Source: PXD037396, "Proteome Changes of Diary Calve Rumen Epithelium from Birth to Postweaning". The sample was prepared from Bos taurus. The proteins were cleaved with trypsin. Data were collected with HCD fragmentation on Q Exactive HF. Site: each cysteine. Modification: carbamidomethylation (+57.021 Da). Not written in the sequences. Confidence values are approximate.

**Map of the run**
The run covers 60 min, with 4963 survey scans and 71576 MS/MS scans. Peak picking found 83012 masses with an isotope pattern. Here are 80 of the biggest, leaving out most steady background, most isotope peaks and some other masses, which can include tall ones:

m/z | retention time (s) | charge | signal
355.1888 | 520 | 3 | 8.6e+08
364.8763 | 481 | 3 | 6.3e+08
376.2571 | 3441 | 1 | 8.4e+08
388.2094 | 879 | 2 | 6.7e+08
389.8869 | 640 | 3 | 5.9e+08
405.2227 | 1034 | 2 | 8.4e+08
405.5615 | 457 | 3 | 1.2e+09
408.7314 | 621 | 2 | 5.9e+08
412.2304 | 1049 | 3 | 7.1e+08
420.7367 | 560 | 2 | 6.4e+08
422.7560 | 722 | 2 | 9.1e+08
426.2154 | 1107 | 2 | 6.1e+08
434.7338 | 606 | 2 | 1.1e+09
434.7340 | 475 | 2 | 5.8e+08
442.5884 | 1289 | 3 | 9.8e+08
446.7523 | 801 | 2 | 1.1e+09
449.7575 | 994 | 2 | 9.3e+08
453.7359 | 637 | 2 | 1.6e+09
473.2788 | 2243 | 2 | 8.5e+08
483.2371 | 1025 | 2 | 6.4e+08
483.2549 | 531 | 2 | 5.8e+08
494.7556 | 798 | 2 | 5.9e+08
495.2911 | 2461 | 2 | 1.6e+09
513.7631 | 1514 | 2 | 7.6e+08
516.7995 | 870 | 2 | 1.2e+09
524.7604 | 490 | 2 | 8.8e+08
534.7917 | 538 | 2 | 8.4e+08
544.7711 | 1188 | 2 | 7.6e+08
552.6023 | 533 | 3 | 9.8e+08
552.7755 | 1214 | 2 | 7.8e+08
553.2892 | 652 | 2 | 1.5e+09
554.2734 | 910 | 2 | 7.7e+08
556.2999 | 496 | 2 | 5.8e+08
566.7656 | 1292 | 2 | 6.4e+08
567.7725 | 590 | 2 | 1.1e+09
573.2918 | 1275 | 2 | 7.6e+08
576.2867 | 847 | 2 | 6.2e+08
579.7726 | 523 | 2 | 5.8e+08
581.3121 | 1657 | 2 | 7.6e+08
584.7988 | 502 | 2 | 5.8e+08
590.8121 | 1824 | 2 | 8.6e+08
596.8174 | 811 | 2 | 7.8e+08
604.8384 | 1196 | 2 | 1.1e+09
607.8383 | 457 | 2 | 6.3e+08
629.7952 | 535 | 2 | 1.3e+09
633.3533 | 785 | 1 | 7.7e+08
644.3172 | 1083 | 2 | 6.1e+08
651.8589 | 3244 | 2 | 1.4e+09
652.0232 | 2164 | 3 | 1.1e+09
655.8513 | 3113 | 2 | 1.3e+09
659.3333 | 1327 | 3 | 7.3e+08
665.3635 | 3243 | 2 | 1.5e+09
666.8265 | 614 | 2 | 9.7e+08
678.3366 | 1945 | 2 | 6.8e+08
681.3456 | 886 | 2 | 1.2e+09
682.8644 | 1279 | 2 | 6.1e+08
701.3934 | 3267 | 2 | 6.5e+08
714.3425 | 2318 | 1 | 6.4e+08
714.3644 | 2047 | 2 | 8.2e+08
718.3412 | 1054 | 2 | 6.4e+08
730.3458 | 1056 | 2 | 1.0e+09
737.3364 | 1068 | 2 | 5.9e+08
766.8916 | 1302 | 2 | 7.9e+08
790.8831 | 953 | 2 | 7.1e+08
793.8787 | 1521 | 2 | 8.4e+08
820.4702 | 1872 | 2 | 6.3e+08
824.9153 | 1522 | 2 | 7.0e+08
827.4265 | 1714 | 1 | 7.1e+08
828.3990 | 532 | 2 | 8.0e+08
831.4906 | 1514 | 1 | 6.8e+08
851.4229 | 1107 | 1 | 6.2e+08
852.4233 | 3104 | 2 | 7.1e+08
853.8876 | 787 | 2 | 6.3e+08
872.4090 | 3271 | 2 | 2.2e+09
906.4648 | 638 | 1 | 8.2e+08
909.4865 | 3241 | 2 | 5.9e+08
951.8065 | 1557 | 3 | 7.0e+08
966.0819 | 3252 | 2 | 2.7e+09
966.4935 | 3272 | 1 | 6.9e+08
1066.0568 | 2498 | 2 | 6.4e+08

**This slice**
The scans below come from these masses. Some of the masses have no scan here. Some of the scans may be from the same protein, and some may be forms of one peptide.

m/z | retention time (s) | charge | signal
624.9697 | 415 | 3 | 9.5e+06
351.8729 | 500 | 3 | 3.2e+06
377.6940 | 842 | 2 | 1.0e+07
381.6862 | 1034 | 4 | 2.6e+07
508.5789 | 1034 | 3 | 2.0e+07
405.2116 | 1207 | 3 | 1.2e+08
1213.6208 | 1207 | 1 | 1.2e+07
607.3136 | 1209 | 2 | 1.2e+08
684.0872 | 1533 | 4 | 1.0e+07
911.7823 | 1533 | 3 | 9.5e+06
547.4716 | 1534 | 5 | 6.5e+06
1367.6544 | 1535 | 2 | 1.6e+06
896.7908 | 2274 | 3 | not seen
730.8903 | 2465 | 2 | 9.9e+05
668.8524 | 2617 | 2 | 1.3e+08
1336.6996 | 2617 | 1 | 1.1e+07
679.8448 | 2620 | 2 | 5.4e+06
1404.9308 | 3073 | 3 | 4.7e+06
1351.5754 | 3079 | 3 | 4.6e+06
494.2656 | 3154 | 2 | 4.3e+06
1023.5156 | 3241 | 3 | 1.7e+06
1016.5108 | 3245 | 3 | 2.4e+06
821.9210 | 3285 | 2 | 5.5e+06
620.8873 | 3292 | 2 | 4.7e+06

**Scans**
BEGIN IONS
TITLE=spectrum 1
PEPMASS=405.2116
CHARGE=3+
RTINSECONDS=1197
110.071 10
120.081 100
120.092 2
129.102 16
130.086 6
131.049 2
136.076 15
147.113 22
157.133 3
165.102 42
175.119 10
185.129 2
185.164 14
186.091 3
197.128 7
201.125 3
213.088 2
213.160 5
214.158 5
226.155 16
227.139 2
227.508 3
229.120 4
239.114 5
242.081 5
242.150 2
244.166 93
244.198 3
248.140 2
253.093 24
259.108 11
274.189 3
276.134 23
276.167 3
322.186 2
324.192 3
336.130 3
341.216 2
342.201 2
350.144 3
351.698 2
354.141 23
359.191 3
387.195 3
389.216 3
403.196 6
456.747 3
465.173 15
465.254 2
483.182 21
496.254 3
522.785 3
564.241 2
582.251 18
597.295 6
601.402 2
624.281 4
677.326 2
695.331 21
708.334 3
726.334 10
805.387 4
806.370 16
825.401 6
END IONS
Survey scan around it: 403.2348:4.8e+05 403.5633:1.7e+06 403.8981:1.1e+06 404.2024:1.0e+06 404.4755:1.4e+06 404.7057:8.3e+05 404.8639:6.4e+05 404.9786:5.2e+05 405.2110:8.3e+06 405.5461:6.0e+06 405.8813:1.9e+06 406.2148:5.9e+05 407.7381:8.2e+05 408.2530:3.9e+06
Ion assignments: y1 147.113 | y2 244.166 | y3 359.191 | y4 496.254 | y5 597.295 | y6 726.334 | y7 825.401 | b2 276.134 | b3 389.216 | y1-H2O 129.102 | y1-NH3 130.086 | y2-H2O 226.155 | y2-NH3 227.139 | y6-H2O 708.334 | b2-NH3 259.108 | a2 248.140 | internal LV-CO 185.164 | internal DP 213.088 | internal LV 213.160 | internal TH 239.114 | internal QL 242.150 | internal HD 253.093 | internal LVE-H2O 324.192 | internal THD-H2O 336.130 | internal QLV 341.216 | internal LVE 342.201 | internal HDP 350.144 | internal THD 354.141 | internal ETHD 483.182 | immonium H 110.071 | immonium F 120.081
Sequence: FQLVETHDPK - 99%
From: Alpha-2-macroglobulin like 1 (A2ML1, F1MB32)

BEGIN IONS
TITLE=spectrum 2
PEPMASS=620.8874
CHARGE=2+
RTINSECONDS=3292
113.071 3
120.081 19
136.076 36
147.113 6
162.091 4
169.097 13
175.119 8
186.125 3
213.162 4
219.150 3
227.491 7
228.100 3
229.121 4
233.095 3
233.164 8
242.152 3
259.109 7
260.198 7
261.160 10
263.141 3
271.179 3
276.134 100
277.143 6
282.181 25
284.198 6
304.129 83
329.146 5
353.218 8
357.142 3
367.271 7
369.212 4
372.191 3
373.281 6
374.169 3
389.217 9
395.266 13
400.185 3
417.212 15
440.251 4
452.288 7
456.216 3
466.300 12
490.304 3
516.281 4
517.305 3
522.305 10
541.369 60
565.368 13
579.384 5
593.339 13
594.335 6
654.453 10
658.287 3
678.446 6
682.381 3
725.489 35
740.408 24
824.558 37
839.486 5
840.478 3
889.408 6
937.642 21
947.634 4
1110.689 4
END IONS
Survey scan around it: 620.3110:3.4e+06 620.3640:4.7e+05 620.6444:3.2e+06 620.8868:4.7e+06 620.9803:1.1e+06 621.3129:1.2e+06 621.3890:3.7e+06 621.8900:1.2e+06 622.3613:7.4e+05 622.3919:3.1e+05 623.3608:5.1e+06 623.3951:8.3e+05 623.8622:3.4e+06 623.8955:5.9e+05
Ion assignments: y1 147.113 | y2 260.198 | y3 373.281 | y5 541.369 | y6 654.453 | y7 725.489 | y8 824.558 | y9 937.642 | b2 304.129 | b3 417.212 | b4 516.281 | b3-NH3 400.185 | a1 113.071 | a2 276.134 | a3 389.217 | internal PA 169.097 | internal ALP 282.181 | internal LVA 284.198 | internal ALPA 353.218 | internal LPAL 395.266 | immonium Y 136.076
Sequence: [+26.0157]-NYLVALPALLK - 85%
From: Alpha-2-macroglobulin like 1 (A2ML1, F1MB32)

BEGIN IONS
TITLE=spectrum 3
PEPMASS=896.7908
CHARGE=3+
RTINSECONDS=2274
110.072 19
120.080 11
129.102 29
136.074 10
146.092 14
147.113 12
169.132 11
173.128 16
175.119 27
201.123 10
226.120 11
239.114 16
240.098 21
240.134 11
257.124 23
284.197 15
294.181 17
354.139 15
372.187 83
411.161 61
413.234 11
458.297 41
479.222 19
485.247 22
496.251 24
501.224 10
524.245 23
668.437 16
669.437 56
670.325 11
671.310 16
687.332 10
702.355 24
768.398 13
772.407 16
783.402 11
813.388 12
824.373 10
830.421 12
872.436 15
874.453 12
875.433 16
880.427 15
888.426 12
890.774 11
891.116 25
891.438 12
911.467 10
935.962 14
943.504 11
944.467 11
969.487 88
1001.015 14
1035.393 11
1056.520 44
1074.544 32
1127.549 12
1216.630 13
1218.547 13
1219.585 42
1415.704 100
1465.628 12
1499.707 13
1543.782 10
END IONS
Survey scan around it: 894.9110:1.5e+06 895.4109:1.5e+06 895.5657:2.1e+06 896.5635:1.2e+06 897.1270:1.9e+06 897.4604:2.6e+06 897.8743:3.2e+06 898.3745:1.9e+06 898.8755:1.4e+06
Ion assignments: y1 175.119 | y7 872.436 | y8 969.487 | y8++ 485.247 | y9 1056.520 | y10 1219.585 | y12 1415.704 | y13++ 772.407 | y16++ 944.467 | y17++ 1001.015 | y18++ 1074.544 | y21++ 1216.630 | b2 257.124 | y16-NH3++ 935.962 | b2-H2O 239.114 | b2-NH3 240.098 | b3-NH3 354.139 | b4-NH3 411.161 | b5-NH3 524.245 | b6-H2O 670.325 | b6-NH3 671.310 | b8-H2O 911.467 | b10-H2O 1127.549 | p-NH3+++ 891.116 | immonium H 110.072 | immonium F 120.080 | immonium Y 136.074
Sequence: QQNGIFIQTDKPVYSPGQEVHFR - 99%
From: Alpha-2-macroglobulin like 1 (A2ML1, F1MB32)

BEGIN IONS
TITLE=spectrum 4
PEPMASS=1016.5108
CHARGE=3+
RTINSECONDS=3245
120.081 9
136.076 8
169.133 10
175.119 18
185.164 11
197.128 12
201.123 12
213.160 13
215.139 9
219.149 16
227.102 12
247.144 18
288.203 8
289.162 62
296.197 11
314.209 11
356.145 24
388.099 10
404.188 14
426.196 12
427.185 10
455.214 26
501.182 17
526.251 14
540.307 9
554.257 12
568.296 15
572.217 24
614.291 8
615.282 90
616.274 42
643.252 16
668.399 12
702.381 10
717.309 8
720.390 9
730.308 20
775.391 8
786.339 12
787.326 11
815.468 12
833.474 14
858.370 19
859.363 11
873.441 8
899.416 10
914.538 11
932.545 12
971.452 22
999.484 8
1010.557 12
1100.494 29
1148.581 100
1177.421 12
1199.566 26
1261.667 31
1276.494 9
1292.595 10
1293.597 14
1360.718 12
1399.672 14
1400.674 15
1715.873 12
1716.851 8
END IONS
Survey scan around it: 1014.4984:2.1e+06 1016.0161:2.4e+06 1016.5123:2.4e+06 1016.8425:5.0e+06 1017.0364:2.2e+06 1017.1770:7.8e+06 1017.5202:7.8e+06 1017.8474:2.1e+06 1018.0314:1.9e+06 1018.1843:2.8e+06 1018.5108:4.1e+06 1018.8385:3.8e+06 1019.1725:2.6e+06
Ion assignments: y1 175.119 | y2 289.162 | y3 404.188 | y5 615.282 | y6 730.308 | y7 858.370 | y8 971.452 | y9 1100.494 | y10 1199.566 | y12 1399.672 | b2 213.160 | b3 314.209 | b8 833.474 | b9 932.545 | b3-H2O 296.197 | b7-H2O 668.399 | b8-H2O 815.468 | b9-H2O 914.538 | a2 185.164 | internal PVND 426.196 | internal PVNDQ 554.257 | immonium F 120.081 | immonium Y 136.076 | y12 13C 1400.674
Sequence: IVTLTSAFVPVNDQYSIVELQDPNN[+0.9840]NR - 95%
From: Alpha-2-macroglobulin like 1 (A2ML1, F1MB32)

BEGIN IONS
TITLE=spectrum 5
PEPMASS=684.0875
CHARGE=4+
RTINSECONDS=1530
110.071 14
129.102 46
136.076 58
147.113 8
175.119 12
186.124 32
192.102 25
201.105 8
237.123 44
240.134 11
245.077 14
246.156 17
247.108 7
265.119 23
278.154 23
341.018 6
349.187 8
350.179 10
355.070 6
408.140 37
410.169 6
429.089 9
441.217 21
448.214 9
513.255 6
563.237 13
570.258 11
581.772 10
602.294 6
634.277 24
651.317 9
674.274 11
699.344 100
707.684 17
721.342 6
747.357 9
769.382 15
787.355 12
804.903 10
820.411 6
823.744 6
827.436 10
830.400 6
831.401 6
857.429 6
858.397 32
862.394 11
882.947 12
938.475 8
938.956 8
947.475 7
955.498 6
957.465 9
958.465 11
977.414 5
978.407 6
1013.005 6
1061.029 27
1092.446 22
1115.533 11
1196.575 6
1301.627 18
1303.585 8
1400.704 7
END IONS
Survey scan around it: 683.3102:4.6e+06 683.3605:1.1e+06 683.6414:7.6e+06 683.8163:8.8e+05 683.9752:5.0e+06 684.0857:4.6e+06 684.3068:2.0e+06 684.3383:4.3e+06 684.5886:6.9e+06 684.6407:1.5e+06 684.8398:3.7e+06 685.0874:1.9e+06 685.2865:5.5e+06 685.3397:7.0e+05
Ion assignments: y1 175.119 | y4 602.294 | y5 699.344 | y5++ 350.179 | y6 827.436 | y7 955.498 | y8 1115.533 | y10 1301.627 | y10++ 651.317 | y11 1400.704 | y12++ 769.382 | y12+++ 513.255 | y13++ 804.903 | y15++ 882.947 | y18++ 1061.029 | y18+++ 707.684 | y21+++ 823.744 | y22+++ 857.429 | b2 265.119 | b11 1196.575 | y7-NH3 938.475 | b2-H2O 247.108 | b3-H2O 410.169 | a2 237.123 | internal GK 186.124 | internal YGK 349.187 | immonium H 110.071 | immonium Y 136.076
Sequence: YTYGKPMQGVAHVSVCQKPYTYR - 99%
From: Alpha-2-macroglobulin like 1 (A2ML1, F1MB32)
Likely co-fragmented peptide: GDRSEELAVNDDLADSDAR (3+), giving y2 246.156 | y4 448.214 | y6 634.277 | b6 674.274 | b7 787.355 | b8 858.397 | y8 862.394 | b9 957.465 | y9 977.414

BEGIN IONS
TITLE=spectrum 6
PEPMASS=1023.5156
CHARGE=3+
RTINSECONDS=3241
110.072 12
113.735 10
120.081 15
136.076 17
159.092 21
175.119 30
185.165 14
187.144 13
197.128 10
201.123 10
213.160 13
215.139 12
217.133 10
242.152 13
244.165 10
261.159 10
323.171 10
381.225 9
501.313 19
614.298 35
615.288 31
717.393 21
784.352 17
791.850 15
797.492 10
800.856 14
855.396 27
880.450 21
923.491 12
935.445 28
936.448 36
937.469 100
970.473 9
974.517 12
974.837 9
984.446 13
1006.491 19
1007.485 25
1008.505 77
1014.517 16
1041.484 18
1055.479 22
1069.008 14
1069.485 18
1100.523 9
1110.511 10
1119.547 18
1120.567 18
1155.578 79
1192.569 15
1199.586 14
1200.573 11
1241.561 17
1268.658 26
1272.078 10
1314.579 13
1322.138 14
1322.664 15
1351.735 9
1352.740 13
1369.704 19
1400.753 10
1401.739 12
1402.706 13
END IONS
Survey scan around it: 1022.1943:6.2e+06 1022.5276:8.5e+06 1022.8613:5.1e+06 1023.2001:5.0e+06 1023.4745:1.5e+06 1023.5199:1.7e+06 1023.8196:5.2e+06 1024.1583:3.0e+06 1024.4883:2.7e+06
Ion assignments: y1 175.119 | y5 614.298 | y8 970.473 | y18++ 1069.008 | b2 213.160 | a2 185.165 | immonium F 120.081 | immonium Y 136.076
Sequence: IVTLTSAFVPVNDQYSIVELQDPNNNR and a sodium ion in place of a proton (+21.982 Da), position not fixed by the fragments - 35%
From: Alpha-2-macroglobulin like 1 (A2ML1, F1MB32), if the peptide is right

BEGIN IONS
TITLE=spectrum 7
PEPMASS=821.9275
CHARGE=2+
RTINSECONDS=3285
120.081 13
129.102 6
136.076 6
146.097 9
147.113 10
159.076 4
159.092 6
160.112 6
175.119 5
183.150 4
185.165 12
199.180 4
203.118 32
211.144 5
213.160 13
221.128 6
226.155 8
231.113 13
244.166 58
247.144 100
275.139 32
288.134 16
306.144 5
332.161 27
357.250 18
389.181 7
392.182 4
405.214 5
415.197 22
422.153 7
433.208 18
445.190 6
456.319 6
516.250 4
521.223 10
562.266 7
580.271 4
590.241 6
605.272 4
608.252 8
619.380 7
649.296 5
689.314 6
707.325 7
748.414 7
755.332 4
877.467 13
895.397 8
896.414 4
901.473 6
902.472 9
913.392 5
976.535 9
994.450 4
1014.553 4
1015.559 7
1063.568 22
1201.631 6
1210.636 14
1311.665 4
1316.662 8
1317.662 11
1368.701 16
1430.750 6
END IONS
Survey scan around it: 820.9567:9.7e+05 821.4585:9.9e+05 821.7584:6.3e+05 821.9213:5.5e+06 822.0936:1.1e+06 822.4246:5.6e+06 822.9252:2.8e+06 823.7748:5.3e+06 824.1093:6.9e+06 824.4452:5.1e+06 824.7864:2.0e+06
Ion assignments: y1 147.113 | y2 244.166 | y3 357.250 | y4 456.319 | y5 619.380 | y7 877.467 | y8 976.535 | y9 1063.568 | y10 1210.636 | y12 1368.701 | b2 275.139 | b3 332.161 | b4 433.208 | y1-H2O 129.102 | y2-H2O 226.155 | b4-H2O 415.197 | b5-H2O 562.266 | b6-H2O 649.296 | a2 247.144 | a4 405.214 | internal GT 159.076 | internal LP-CO 183.150 | internal VL-CO 185.165 | internal LP 211.144 | internal VL 213.160 | internal FGT-H2O 288.134 | internal FGT 306.144 | internal EYV 392.182 | internal EEY 422.153 | internal SVEE 445.190 | internal VEEY 521.223 | immonium F 120.081 | immonium Y 136.076
Sequence: [+26.0157]-TFGTFSVEEYVLPK - 80%
From: Alpha-2-macroglobulin like 1 (A2ML1, F1MB32), if the peptide is right

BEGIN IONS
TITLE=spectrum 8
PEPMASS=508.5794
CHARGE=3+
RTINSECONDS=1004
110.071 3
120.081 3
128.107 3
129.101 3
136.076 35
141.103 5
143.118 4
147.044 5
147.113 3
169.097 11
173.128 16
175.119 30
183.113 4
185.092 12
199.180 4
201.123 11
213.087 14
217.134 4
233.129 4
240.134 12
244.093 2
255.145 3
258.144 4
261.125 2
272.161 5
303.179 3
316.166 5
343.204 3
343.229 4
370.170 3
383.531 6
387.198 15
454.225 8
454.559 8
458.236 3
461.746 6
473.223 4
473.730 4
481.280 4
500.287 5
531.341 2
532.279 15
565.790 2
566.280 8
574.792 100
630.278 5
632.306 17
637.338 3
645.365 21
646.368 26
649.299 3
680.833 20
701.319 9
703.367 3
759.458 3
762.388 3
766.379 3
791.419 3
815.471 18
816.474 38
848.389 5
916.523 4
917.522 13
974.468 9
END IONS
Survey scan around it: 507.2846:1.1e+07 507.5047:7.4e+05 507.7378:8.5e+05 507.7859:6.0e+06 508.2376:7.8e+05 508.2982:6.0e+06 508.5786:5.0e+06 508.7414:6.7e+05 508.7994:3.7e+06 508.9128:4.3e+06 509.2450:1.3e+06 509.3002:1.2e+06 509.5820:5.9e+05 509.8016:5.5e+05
Ion assignments: y1 175.119 | y3 387.198 | y4 500.287 | y5 637.338 | y6 766.379 | y7++ 461.746 | y9++ 574.792 | y9+++ 383.531 | y10++ 632.306 | y11++ 680.833 | y11+++ 454.225 | b2 261.125 | y3-NH3 370.170 | y9-H2O++ 565.790 | y9-NH3++ 566.280 | a2 233.129 | internal PD-CO 185.092 | internal PD 213.087 | internal PEREHL 762.388 | immonium H 110.071 | immonium Y 136.076 | y11+++ 13C 454.559
Sequence: YPDPEREHLPDR - 99%
From: Alpha-2-macroglobulin like 1 (A2ML1, F1MB32)
Likely co-fragmented peptide: VTGIITQGAR (2+), giving b2 201.123 | b3 258.144 | y3 303.179 | y6 645.365 | y8 815.471 | y9 916.523

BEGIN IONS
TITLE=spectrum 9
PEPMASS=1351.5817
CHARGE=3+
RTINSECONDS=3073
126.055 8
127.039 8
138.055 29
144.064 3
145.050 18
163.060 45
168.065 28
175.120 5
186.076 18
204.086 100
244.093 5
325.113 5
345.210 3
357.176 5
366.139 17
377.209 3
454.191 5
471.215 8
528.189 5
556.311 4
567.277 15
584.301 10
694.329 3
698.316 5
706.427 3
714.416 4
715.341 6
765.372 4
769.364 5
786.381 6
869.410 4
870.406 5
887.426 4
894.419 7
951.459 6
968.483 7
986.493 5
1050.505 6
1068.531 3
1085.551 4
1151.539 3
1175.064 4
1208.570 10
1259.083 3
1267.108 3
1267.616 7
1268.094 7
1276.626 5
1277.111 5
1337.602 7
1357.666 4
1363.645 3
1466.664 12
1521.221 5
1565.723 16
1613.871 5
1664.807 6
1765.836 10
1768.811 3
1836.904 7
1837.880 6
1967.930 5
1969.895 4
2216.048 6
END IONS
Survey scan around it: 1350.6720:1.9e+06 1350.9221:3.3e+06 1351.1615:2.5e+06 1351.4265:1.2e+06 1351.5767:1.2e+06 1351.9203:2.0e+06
Ion assignments: no assignments
Sequence: none found

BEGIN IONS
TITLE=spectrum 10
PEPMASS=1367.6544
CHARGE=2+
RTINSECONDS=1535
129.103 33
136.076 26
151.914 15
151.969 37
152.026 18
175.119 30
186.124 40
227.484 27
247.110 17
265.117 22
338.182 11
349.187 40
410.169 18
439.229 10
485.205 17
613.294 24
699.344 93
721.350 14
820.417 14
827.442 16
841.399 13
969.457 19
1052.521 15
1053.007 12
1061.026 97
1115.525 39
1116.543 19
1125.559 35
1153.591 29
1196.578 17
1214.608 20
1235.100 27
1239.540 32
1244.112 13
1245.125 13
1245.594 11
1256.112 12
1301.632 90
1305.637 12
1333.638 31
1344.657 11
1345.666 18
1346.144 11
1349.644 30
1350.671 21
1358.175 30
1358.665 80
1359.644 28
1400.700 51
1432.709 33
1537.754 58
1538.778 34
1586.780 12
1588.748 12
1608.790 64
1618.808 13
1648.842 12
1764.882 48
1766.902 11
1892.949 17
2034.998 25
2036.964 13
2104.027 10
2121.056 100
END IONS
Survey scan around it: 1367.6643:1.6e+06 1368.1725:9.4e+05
Ion assignments: y1 175.119 | y2 338.182 | y3 439.229 | y5 699.344 | y6 827.442 | y8 1115.525 | y9 1214.608 | y10 1301.632 | y11 1400.700 | y12 1537.754 | y13 1608.790 | y15 1764.882 | y16 1892.949 | y18 2121.056 | y18++ 1061.026 | y20++ 1153.591 | y21++ 1235.100 | b2 265.117 | b4 485.205 | b5 613.294 | b7 841.399 | b8 969.457 | b10 1125.559 | b11 1196.578 | b12 1333.638 | b13 1432.709 | b15 1618.808 | b18 2034.998 | y18-NH3 2104.027 | y18-NH3++ 1052.521 | y19-NH3++ 1116.543 | b2-H2O 247.110 | b3-H2O 410.169 | a12 1305.637 | p-H2O++ 1358.175 | p-NH3++ 1358.665 | internal GK 186.124 | internal YGK 349.187 | immonium Y 136.076
Sequence: YTYGKPMQGVAHVSVCQKPYTYR with an M+1 precursor - 90%
From: Alpha-2-macroglobulin like 1 (A2ML1, F1MB32)

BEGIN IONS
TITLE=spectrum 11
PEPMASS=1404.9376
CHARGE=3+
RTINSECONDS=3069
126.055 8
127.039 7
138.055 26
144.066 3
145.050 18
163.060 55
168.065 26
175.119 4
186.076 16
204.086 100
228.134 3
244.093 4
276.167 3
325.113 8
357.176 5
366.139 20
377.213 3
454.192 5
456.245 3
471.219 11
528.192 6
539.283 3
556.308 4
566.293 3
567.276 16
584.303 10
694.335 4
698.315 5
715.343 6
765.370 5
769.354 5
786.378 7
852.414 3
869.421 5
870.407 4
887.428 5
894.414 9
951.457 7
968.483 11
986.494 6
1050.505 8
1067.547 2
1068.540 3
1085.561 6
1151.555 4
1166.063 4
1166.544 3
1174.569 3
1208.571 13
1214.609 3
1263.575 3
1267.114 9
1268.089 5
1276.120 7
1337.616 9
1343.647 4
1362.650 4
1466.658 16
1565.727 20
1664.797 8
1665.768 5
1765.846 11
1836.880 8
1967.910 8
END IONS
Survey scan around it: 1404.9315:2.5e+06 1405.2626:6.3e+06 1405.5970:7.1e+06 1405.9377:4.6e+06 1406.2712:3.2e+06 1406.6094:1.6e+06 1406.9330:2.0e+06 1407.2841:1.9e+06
Ion assignments: y1 175.119 | y2 276.167 | y3 377.213 | y12 1263.575 | y13 1362.650 | b2 244.093 | b3 357.176 | b4 471.219 | b5 584.303 | b6 715.343 | b7 786.378 | b8 887.428 | b9 986.494 | b10 1085.561 | b11 1214.609 | b12 1343.647 | b4-NH3 454.192 | b5-H2O 566.293 | b5-NH3 567.276 | b6-NH3 698.315 | b7-NH3 769.354 | b8-H2O 869.421 | b8-NH3 870.407 | b9-H2O 968.483 | b10-H2O 1067.547 | b10-NH3 1068.540 | a5 556.308 | ox HexNAc fragment 138.055 | ox HexNAc fragment 144.066 | ox HexNAc-2H2O 168.065 | ox HexNAc-H2O 186.076 | ox HexNAc 204.086 | ox HexHexNAc 366.139 | ox Hex2HexNAc 528.192 | Y0++ 1174.569 | Y1++ 1276.120 | internal IN 228.134 | internal DINI 456.245
Sequence: QDINIMATVVEEGTGVEAN[+1864.6342]TTR - 90%
From: Alpha-2-macroglobulin like 1 (A2ML1, F1MB32)

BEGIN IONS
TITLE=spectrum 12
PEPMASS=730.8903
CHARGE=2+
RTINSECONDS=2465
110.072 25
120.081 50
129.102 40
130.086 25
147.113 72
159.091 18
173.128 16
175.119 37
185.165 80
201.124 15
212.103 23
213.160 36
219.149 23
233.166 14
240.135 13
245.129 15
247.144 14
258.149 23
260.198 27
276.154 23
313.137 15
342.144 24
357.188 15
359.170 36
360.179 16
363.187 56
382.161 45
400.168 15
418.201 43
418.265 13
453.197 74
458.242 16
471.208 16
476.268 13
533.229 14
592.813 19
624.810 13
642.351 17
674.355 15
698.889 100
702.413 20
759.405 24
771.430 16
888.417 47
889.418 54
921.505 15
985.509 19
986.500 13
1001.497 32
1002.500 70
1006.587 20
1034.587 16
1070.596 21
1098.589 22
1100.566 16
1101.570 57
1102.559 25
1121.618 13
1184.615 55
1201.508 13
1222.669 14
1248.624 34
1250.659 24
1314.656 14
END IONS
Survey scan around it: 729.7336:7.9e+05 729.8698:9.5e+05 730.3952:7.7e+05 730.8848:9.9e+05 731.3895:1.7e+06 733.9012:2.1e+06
Ion assignments: y1 147.113 | y2 276.154 | y3 363.187 | y4 476.268 | y6 759.405 | y8 1101.570 | y9 1248.624 | y9++ 624.810 | y10++ 674.355 | b2 213.160 | b7 985.509 | b8 1098.589 | b10 1314.656 | y1-H2O 129.102 | y1-NH3 130.086 | y2-H2O 258.149 | y9-CH4SO 1184.615 | y9-CH4SO++ 592.813 | y10-CH4SO++ 642.351 | b7-CH4SO 921.505 | b8-CH4SO 1034.587 | b9-CH4SO 1121.618 | b10-CH4SO 1250.659 | a2 185.165 | a8 1070.596 | p-CH4SO++ 698.889 | immonium W 159.091
Sequence: LVM[+15.9949]WRPWISEK - 99%
From: Alpha-2-macroglobulin like 1 (A2ML1, F1MB32)

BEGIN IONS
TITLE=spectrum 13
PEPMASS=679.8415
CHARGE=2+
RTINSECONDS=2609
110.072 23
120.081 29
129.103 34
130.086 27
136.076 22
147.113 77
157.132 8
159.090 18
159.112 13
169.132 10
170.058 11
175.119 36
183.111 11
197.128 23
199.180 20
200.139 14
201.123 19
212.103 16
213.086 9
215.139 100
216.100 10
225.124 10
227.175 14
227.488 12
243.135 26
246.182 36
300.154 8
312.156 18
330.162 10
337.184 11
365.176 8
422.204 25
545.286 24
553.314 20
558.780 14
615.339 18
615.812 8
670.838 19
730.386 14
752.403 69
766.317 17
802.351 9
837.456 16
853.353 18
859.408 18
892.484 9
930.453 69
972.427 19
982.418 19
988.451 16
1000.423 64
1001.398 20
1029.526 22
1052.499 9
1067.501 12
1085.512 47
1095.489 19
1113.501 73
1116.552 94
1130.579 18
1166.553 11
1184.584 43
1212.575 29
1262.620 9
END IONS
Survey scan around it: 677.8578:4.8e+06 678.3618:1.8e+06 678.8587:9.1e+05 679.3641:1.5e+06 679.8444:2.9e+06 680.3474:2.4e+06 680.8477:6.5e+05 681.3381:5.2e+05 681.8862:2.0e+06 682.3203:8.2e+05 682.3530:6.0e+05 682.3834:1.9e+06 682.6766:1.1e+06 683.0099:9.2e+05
Ion assignments: y1 147.113 | y2 246.182 | y6 730.386 | y7 859.408 | y8 930.453 | y9 1029.526 | y10 1116.552 | y10++ 558.780 | b2 243.135 | b3 330.162 | b7 766.317 | b8 853.353 | b9 1000.423 | b10 1113.501 | b11 1212.575 | y1-H2O 129.103 | y1-NH3 130.086 | b2-H2O 225.124 | b3-H2O 312.156 | b9-H2O 982.418 | b10-H2O 1095.489 | a2 215.139 | a9 972.427 | a10 1085.512 | a11 1184.584 | p-H2O++ 670.838 | internal LS-H2O 183.111 | internal LS 201.123 | internal VAE 300.154 | immonium F 120.081
Sequence: ELSVAEDSFLVK with a sodium ion in place of a proton (+21.982 Da); the site is not settled - 90%
From: Alpha-2-macroglobulin like 1 (A2ML1, F1MB32)

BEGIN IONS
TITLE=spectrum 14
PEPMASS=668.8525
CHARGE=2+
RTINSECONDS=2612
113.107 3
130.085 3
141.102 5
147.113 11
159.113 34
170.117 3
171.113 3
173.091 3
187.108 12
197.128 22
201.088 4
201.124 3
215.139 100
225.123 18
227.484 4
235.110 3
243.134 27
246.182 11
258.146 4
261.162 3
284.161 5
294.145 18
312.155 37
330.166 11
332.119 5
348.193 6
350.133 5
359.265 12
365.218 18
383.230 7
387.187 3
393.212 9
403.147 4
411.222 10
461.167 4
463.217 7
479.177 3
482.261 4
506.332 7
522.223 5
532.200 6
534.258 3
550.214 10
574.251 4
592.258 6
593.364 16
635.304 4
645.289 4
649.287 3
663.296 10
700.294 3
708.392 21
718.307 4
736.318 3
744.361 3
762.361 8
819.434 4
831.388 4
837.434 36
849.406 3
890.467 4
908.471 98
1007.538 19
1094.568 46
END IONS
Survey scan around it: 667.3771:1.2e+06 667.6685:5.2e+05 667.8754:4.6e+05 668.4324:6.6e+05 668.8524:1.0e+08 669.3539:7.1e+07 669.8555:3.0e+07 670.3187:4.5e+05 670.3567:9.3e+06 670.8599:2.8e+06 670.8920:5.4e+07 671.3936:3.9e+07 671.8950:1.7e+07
Relative to scan 13, the neutral mass is about 21.98 Da lighter. Recurring here: scan 13's b2, b3, y1 and y2. Shifted by that mass: scan 13's y6 to 708.392, y7 to 837.434, y8 to 908.471, y9 to 1007.538, y10 to 1094.568.
Ion assignments: y1 147.113 | y2 246.182 | y3 359.265 | y4 506.332 | y5 593.364 | y6 708.392 | y7 837.434 | y8 908.471 | y9 1007.538 | y10 1094.568 | b2 243.134 | b3 330.166 | y1-NH3 130.085 | y8-H2O 890.467 | b2-H2O 225.123 | b3-H2O 312.155 | b4-H2O 411.222 | b5-H2O 482.261 | a2 215.139 | internal SV-CO 159.113 | internal VA 171.113 | internal AE-CO 173.091 | internal SV 187.108 | internal AE 201.088 | internal LS 201.124 | internal SVA 258.146 | internal FL 261.162 | internal SFL 348.193 | internal DSF 350.133 | internal SVAE 387.187 | internal AEDS 403.147 | internal DSFL 463.217 | internal EDSF 479.177
Sequence: ELSVAEDSFLVK - 99%
From: Alpha-2-macroglobulin like 1 (A2ML1, F1MB32)

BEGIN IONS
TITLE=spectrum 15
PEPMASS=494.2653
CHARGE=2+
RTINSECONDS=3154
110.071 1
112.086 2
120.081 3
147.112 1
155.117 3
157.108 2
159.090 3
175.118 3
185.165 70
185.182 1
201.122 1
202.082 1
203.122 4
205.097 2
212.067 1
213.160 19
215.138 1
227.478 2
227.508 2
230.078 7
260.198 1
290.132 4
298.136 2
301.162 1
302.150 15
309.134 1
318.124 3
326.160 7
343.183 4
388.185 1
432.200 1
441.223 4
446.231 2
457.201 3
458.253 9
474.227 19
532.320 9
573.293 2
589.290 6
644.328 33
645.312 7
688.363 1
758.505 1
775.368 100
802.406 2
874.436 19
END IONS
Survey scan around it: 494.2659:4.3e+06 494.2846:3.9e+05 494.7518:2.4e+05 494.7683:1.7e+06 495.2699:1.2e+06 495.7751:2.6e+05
Compared with scan 12, this peptide measures about 473.25 Da lighter. Shared peaks include that scan's b2. Moved by the same mass, divided by the ion's charge: scan 12's y9 to 775.368 (y5 here), y9++ to 388.185 (y5++ here).
Ion assignments: y1 205.097 | y2 302.150 | y3 458.253 | y4 644.328 | y5 775.368 | y5++ 388.185 | y6 874.436 | b2 213.160 | y3-NH3 441.223 | a2 185.165 | internal MW-CO 290.132 | internal MW 318.124 | internal MWR 474.227 | internal VMWR 573.293 | immonium R-NH3 112.086 | immonium W 159.090
Sequence: LVMWRPW - 99%
From: Alpha-2-macroglobulin like 1 (A2ML1, F1MB32)

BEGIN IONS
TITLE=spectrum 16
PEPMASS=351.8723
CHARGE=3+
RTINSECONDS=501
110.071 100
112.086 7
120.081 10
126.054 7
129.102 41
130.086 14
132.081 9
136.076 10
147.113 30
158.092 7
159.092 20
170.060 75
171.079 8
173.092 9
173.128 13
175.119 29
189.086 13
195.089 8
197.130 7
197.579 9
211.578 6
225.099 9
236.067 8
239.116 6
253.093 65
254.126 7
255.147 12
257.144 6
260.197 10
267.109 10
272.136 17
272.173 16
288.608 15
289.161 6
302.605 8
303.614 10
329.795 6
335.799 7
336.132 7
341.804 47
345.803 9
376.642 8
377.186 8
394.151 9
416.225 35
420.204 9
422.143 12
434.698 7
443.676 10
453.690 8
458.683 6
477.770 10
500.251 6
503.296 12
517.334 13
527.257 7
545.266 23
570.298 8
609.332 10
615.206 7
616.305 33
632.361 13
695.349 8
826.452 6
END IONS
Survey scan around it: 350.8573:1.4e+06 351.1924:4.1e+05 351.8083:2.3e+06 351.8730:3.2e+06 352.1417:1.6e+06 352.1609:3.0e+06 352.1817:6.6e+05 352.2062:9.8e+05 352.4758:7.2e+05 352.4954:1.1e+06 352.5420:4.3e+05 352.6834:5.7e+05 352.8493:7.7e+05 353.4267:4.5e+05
Ion assignments: y1 147.113 | y2 260.197 | y5 517.334 | y6 632.361 | y7+++ 257.144 | y9++ 477.770 | y1-H2O 129.102 | y1-NH3 130.086 | immonium H 110.071
Sequence: VKGHDGSLLK - 99%
From: Alpha-2-macroglobulin like 1 (A2ML1, F1MB32)

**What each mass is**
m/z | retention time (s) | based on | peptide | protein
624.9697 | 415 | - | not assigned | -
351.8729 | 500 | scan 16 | VKGHDGSLLK | A2ML1
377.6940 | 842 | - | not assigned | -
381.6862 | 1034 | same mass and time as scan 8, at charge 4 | YPDPEREHLPDR | A2ML1
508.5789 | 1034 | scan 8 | YPDPEREHLPDR | A2ML1
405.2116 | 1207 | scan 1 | FQLVETHDPK | A2ML1
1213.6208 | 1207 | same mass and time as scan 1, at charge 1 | FQLVETHDPK | A2ML1
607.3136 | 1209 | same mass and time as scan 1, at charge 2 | FQLVETHDPK | A2ML1
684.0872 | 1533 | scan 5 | YTYGKPMQGVAHVSVCQKPYTYR | A2ML1
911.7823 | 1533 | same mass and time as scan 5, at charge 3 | YTYGKPMQGVAHVSVCQKPYTYR | A2ML1
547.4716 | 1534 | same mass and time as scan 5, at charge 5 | YTYGKPMQGVAHVSVCQKPYTYR | A2ML1
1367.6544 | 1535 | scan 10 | YTYGKPMQGVAHVSVCQKPYTYR with an M+1 precursor | A2ML1
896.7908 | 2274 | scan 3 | QQNGIFIQTDKPVYSPGQEVHFR | A2ML1
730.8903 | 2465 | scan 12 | LVM[+15.9949]WRPWISEK | A2ML1
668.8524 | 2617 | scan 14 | ELSVAEDSFLVK | A2ML1
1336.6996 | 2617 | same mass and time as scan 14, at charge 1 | ELSVAEDSFLVK | A2ML1
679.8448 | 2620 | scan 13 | ELSVAEDSFLVK, carrying a sodium ion in place of a proton (+21.982 Da) at an undetermined site | A2ML1
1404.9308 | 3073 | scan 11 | QDINIMATVVEEGTGVEAN[+1864.6342]TTR | A2ML1
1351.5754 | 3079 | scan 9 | not assigned | -
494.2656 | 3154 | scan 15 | LVMWRPW | A2ML1
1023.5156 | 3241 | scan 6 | IVTLTSAFVPVNDQYSIVELQDPNNNR plus a sodium ion in place of a proton (+21.982 Da), site not determined (only a guess) | A2ML1, if the peptide is right
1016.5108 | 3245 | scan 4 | IVTLTSAFVPVNDQYSIVELQDPNN[+0.9840]NR | A2ML1
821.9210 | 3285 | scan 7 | [+26.0157]-TFGTFSVEEYVLPK (uncertain) | A2ML1, if the peptide is right
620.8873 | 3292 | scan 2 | [+26.0157]-NYLVALPALLK | A2ML1

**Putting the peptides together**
- Scans 1, 2, 3, 4, 5, 8, 10, 11, 12, 13, 14, 15 and 16: 11 peptides of Alpha-2-macroglobulin like 1 (A2ML1, F1MB32). These scans cover residues 24-34, 120-169, 230-241, 246-280, 312-333, 365-374, 421-430 and 659-669 of its 1458 residues. Scans 6 and 7 may belong here too.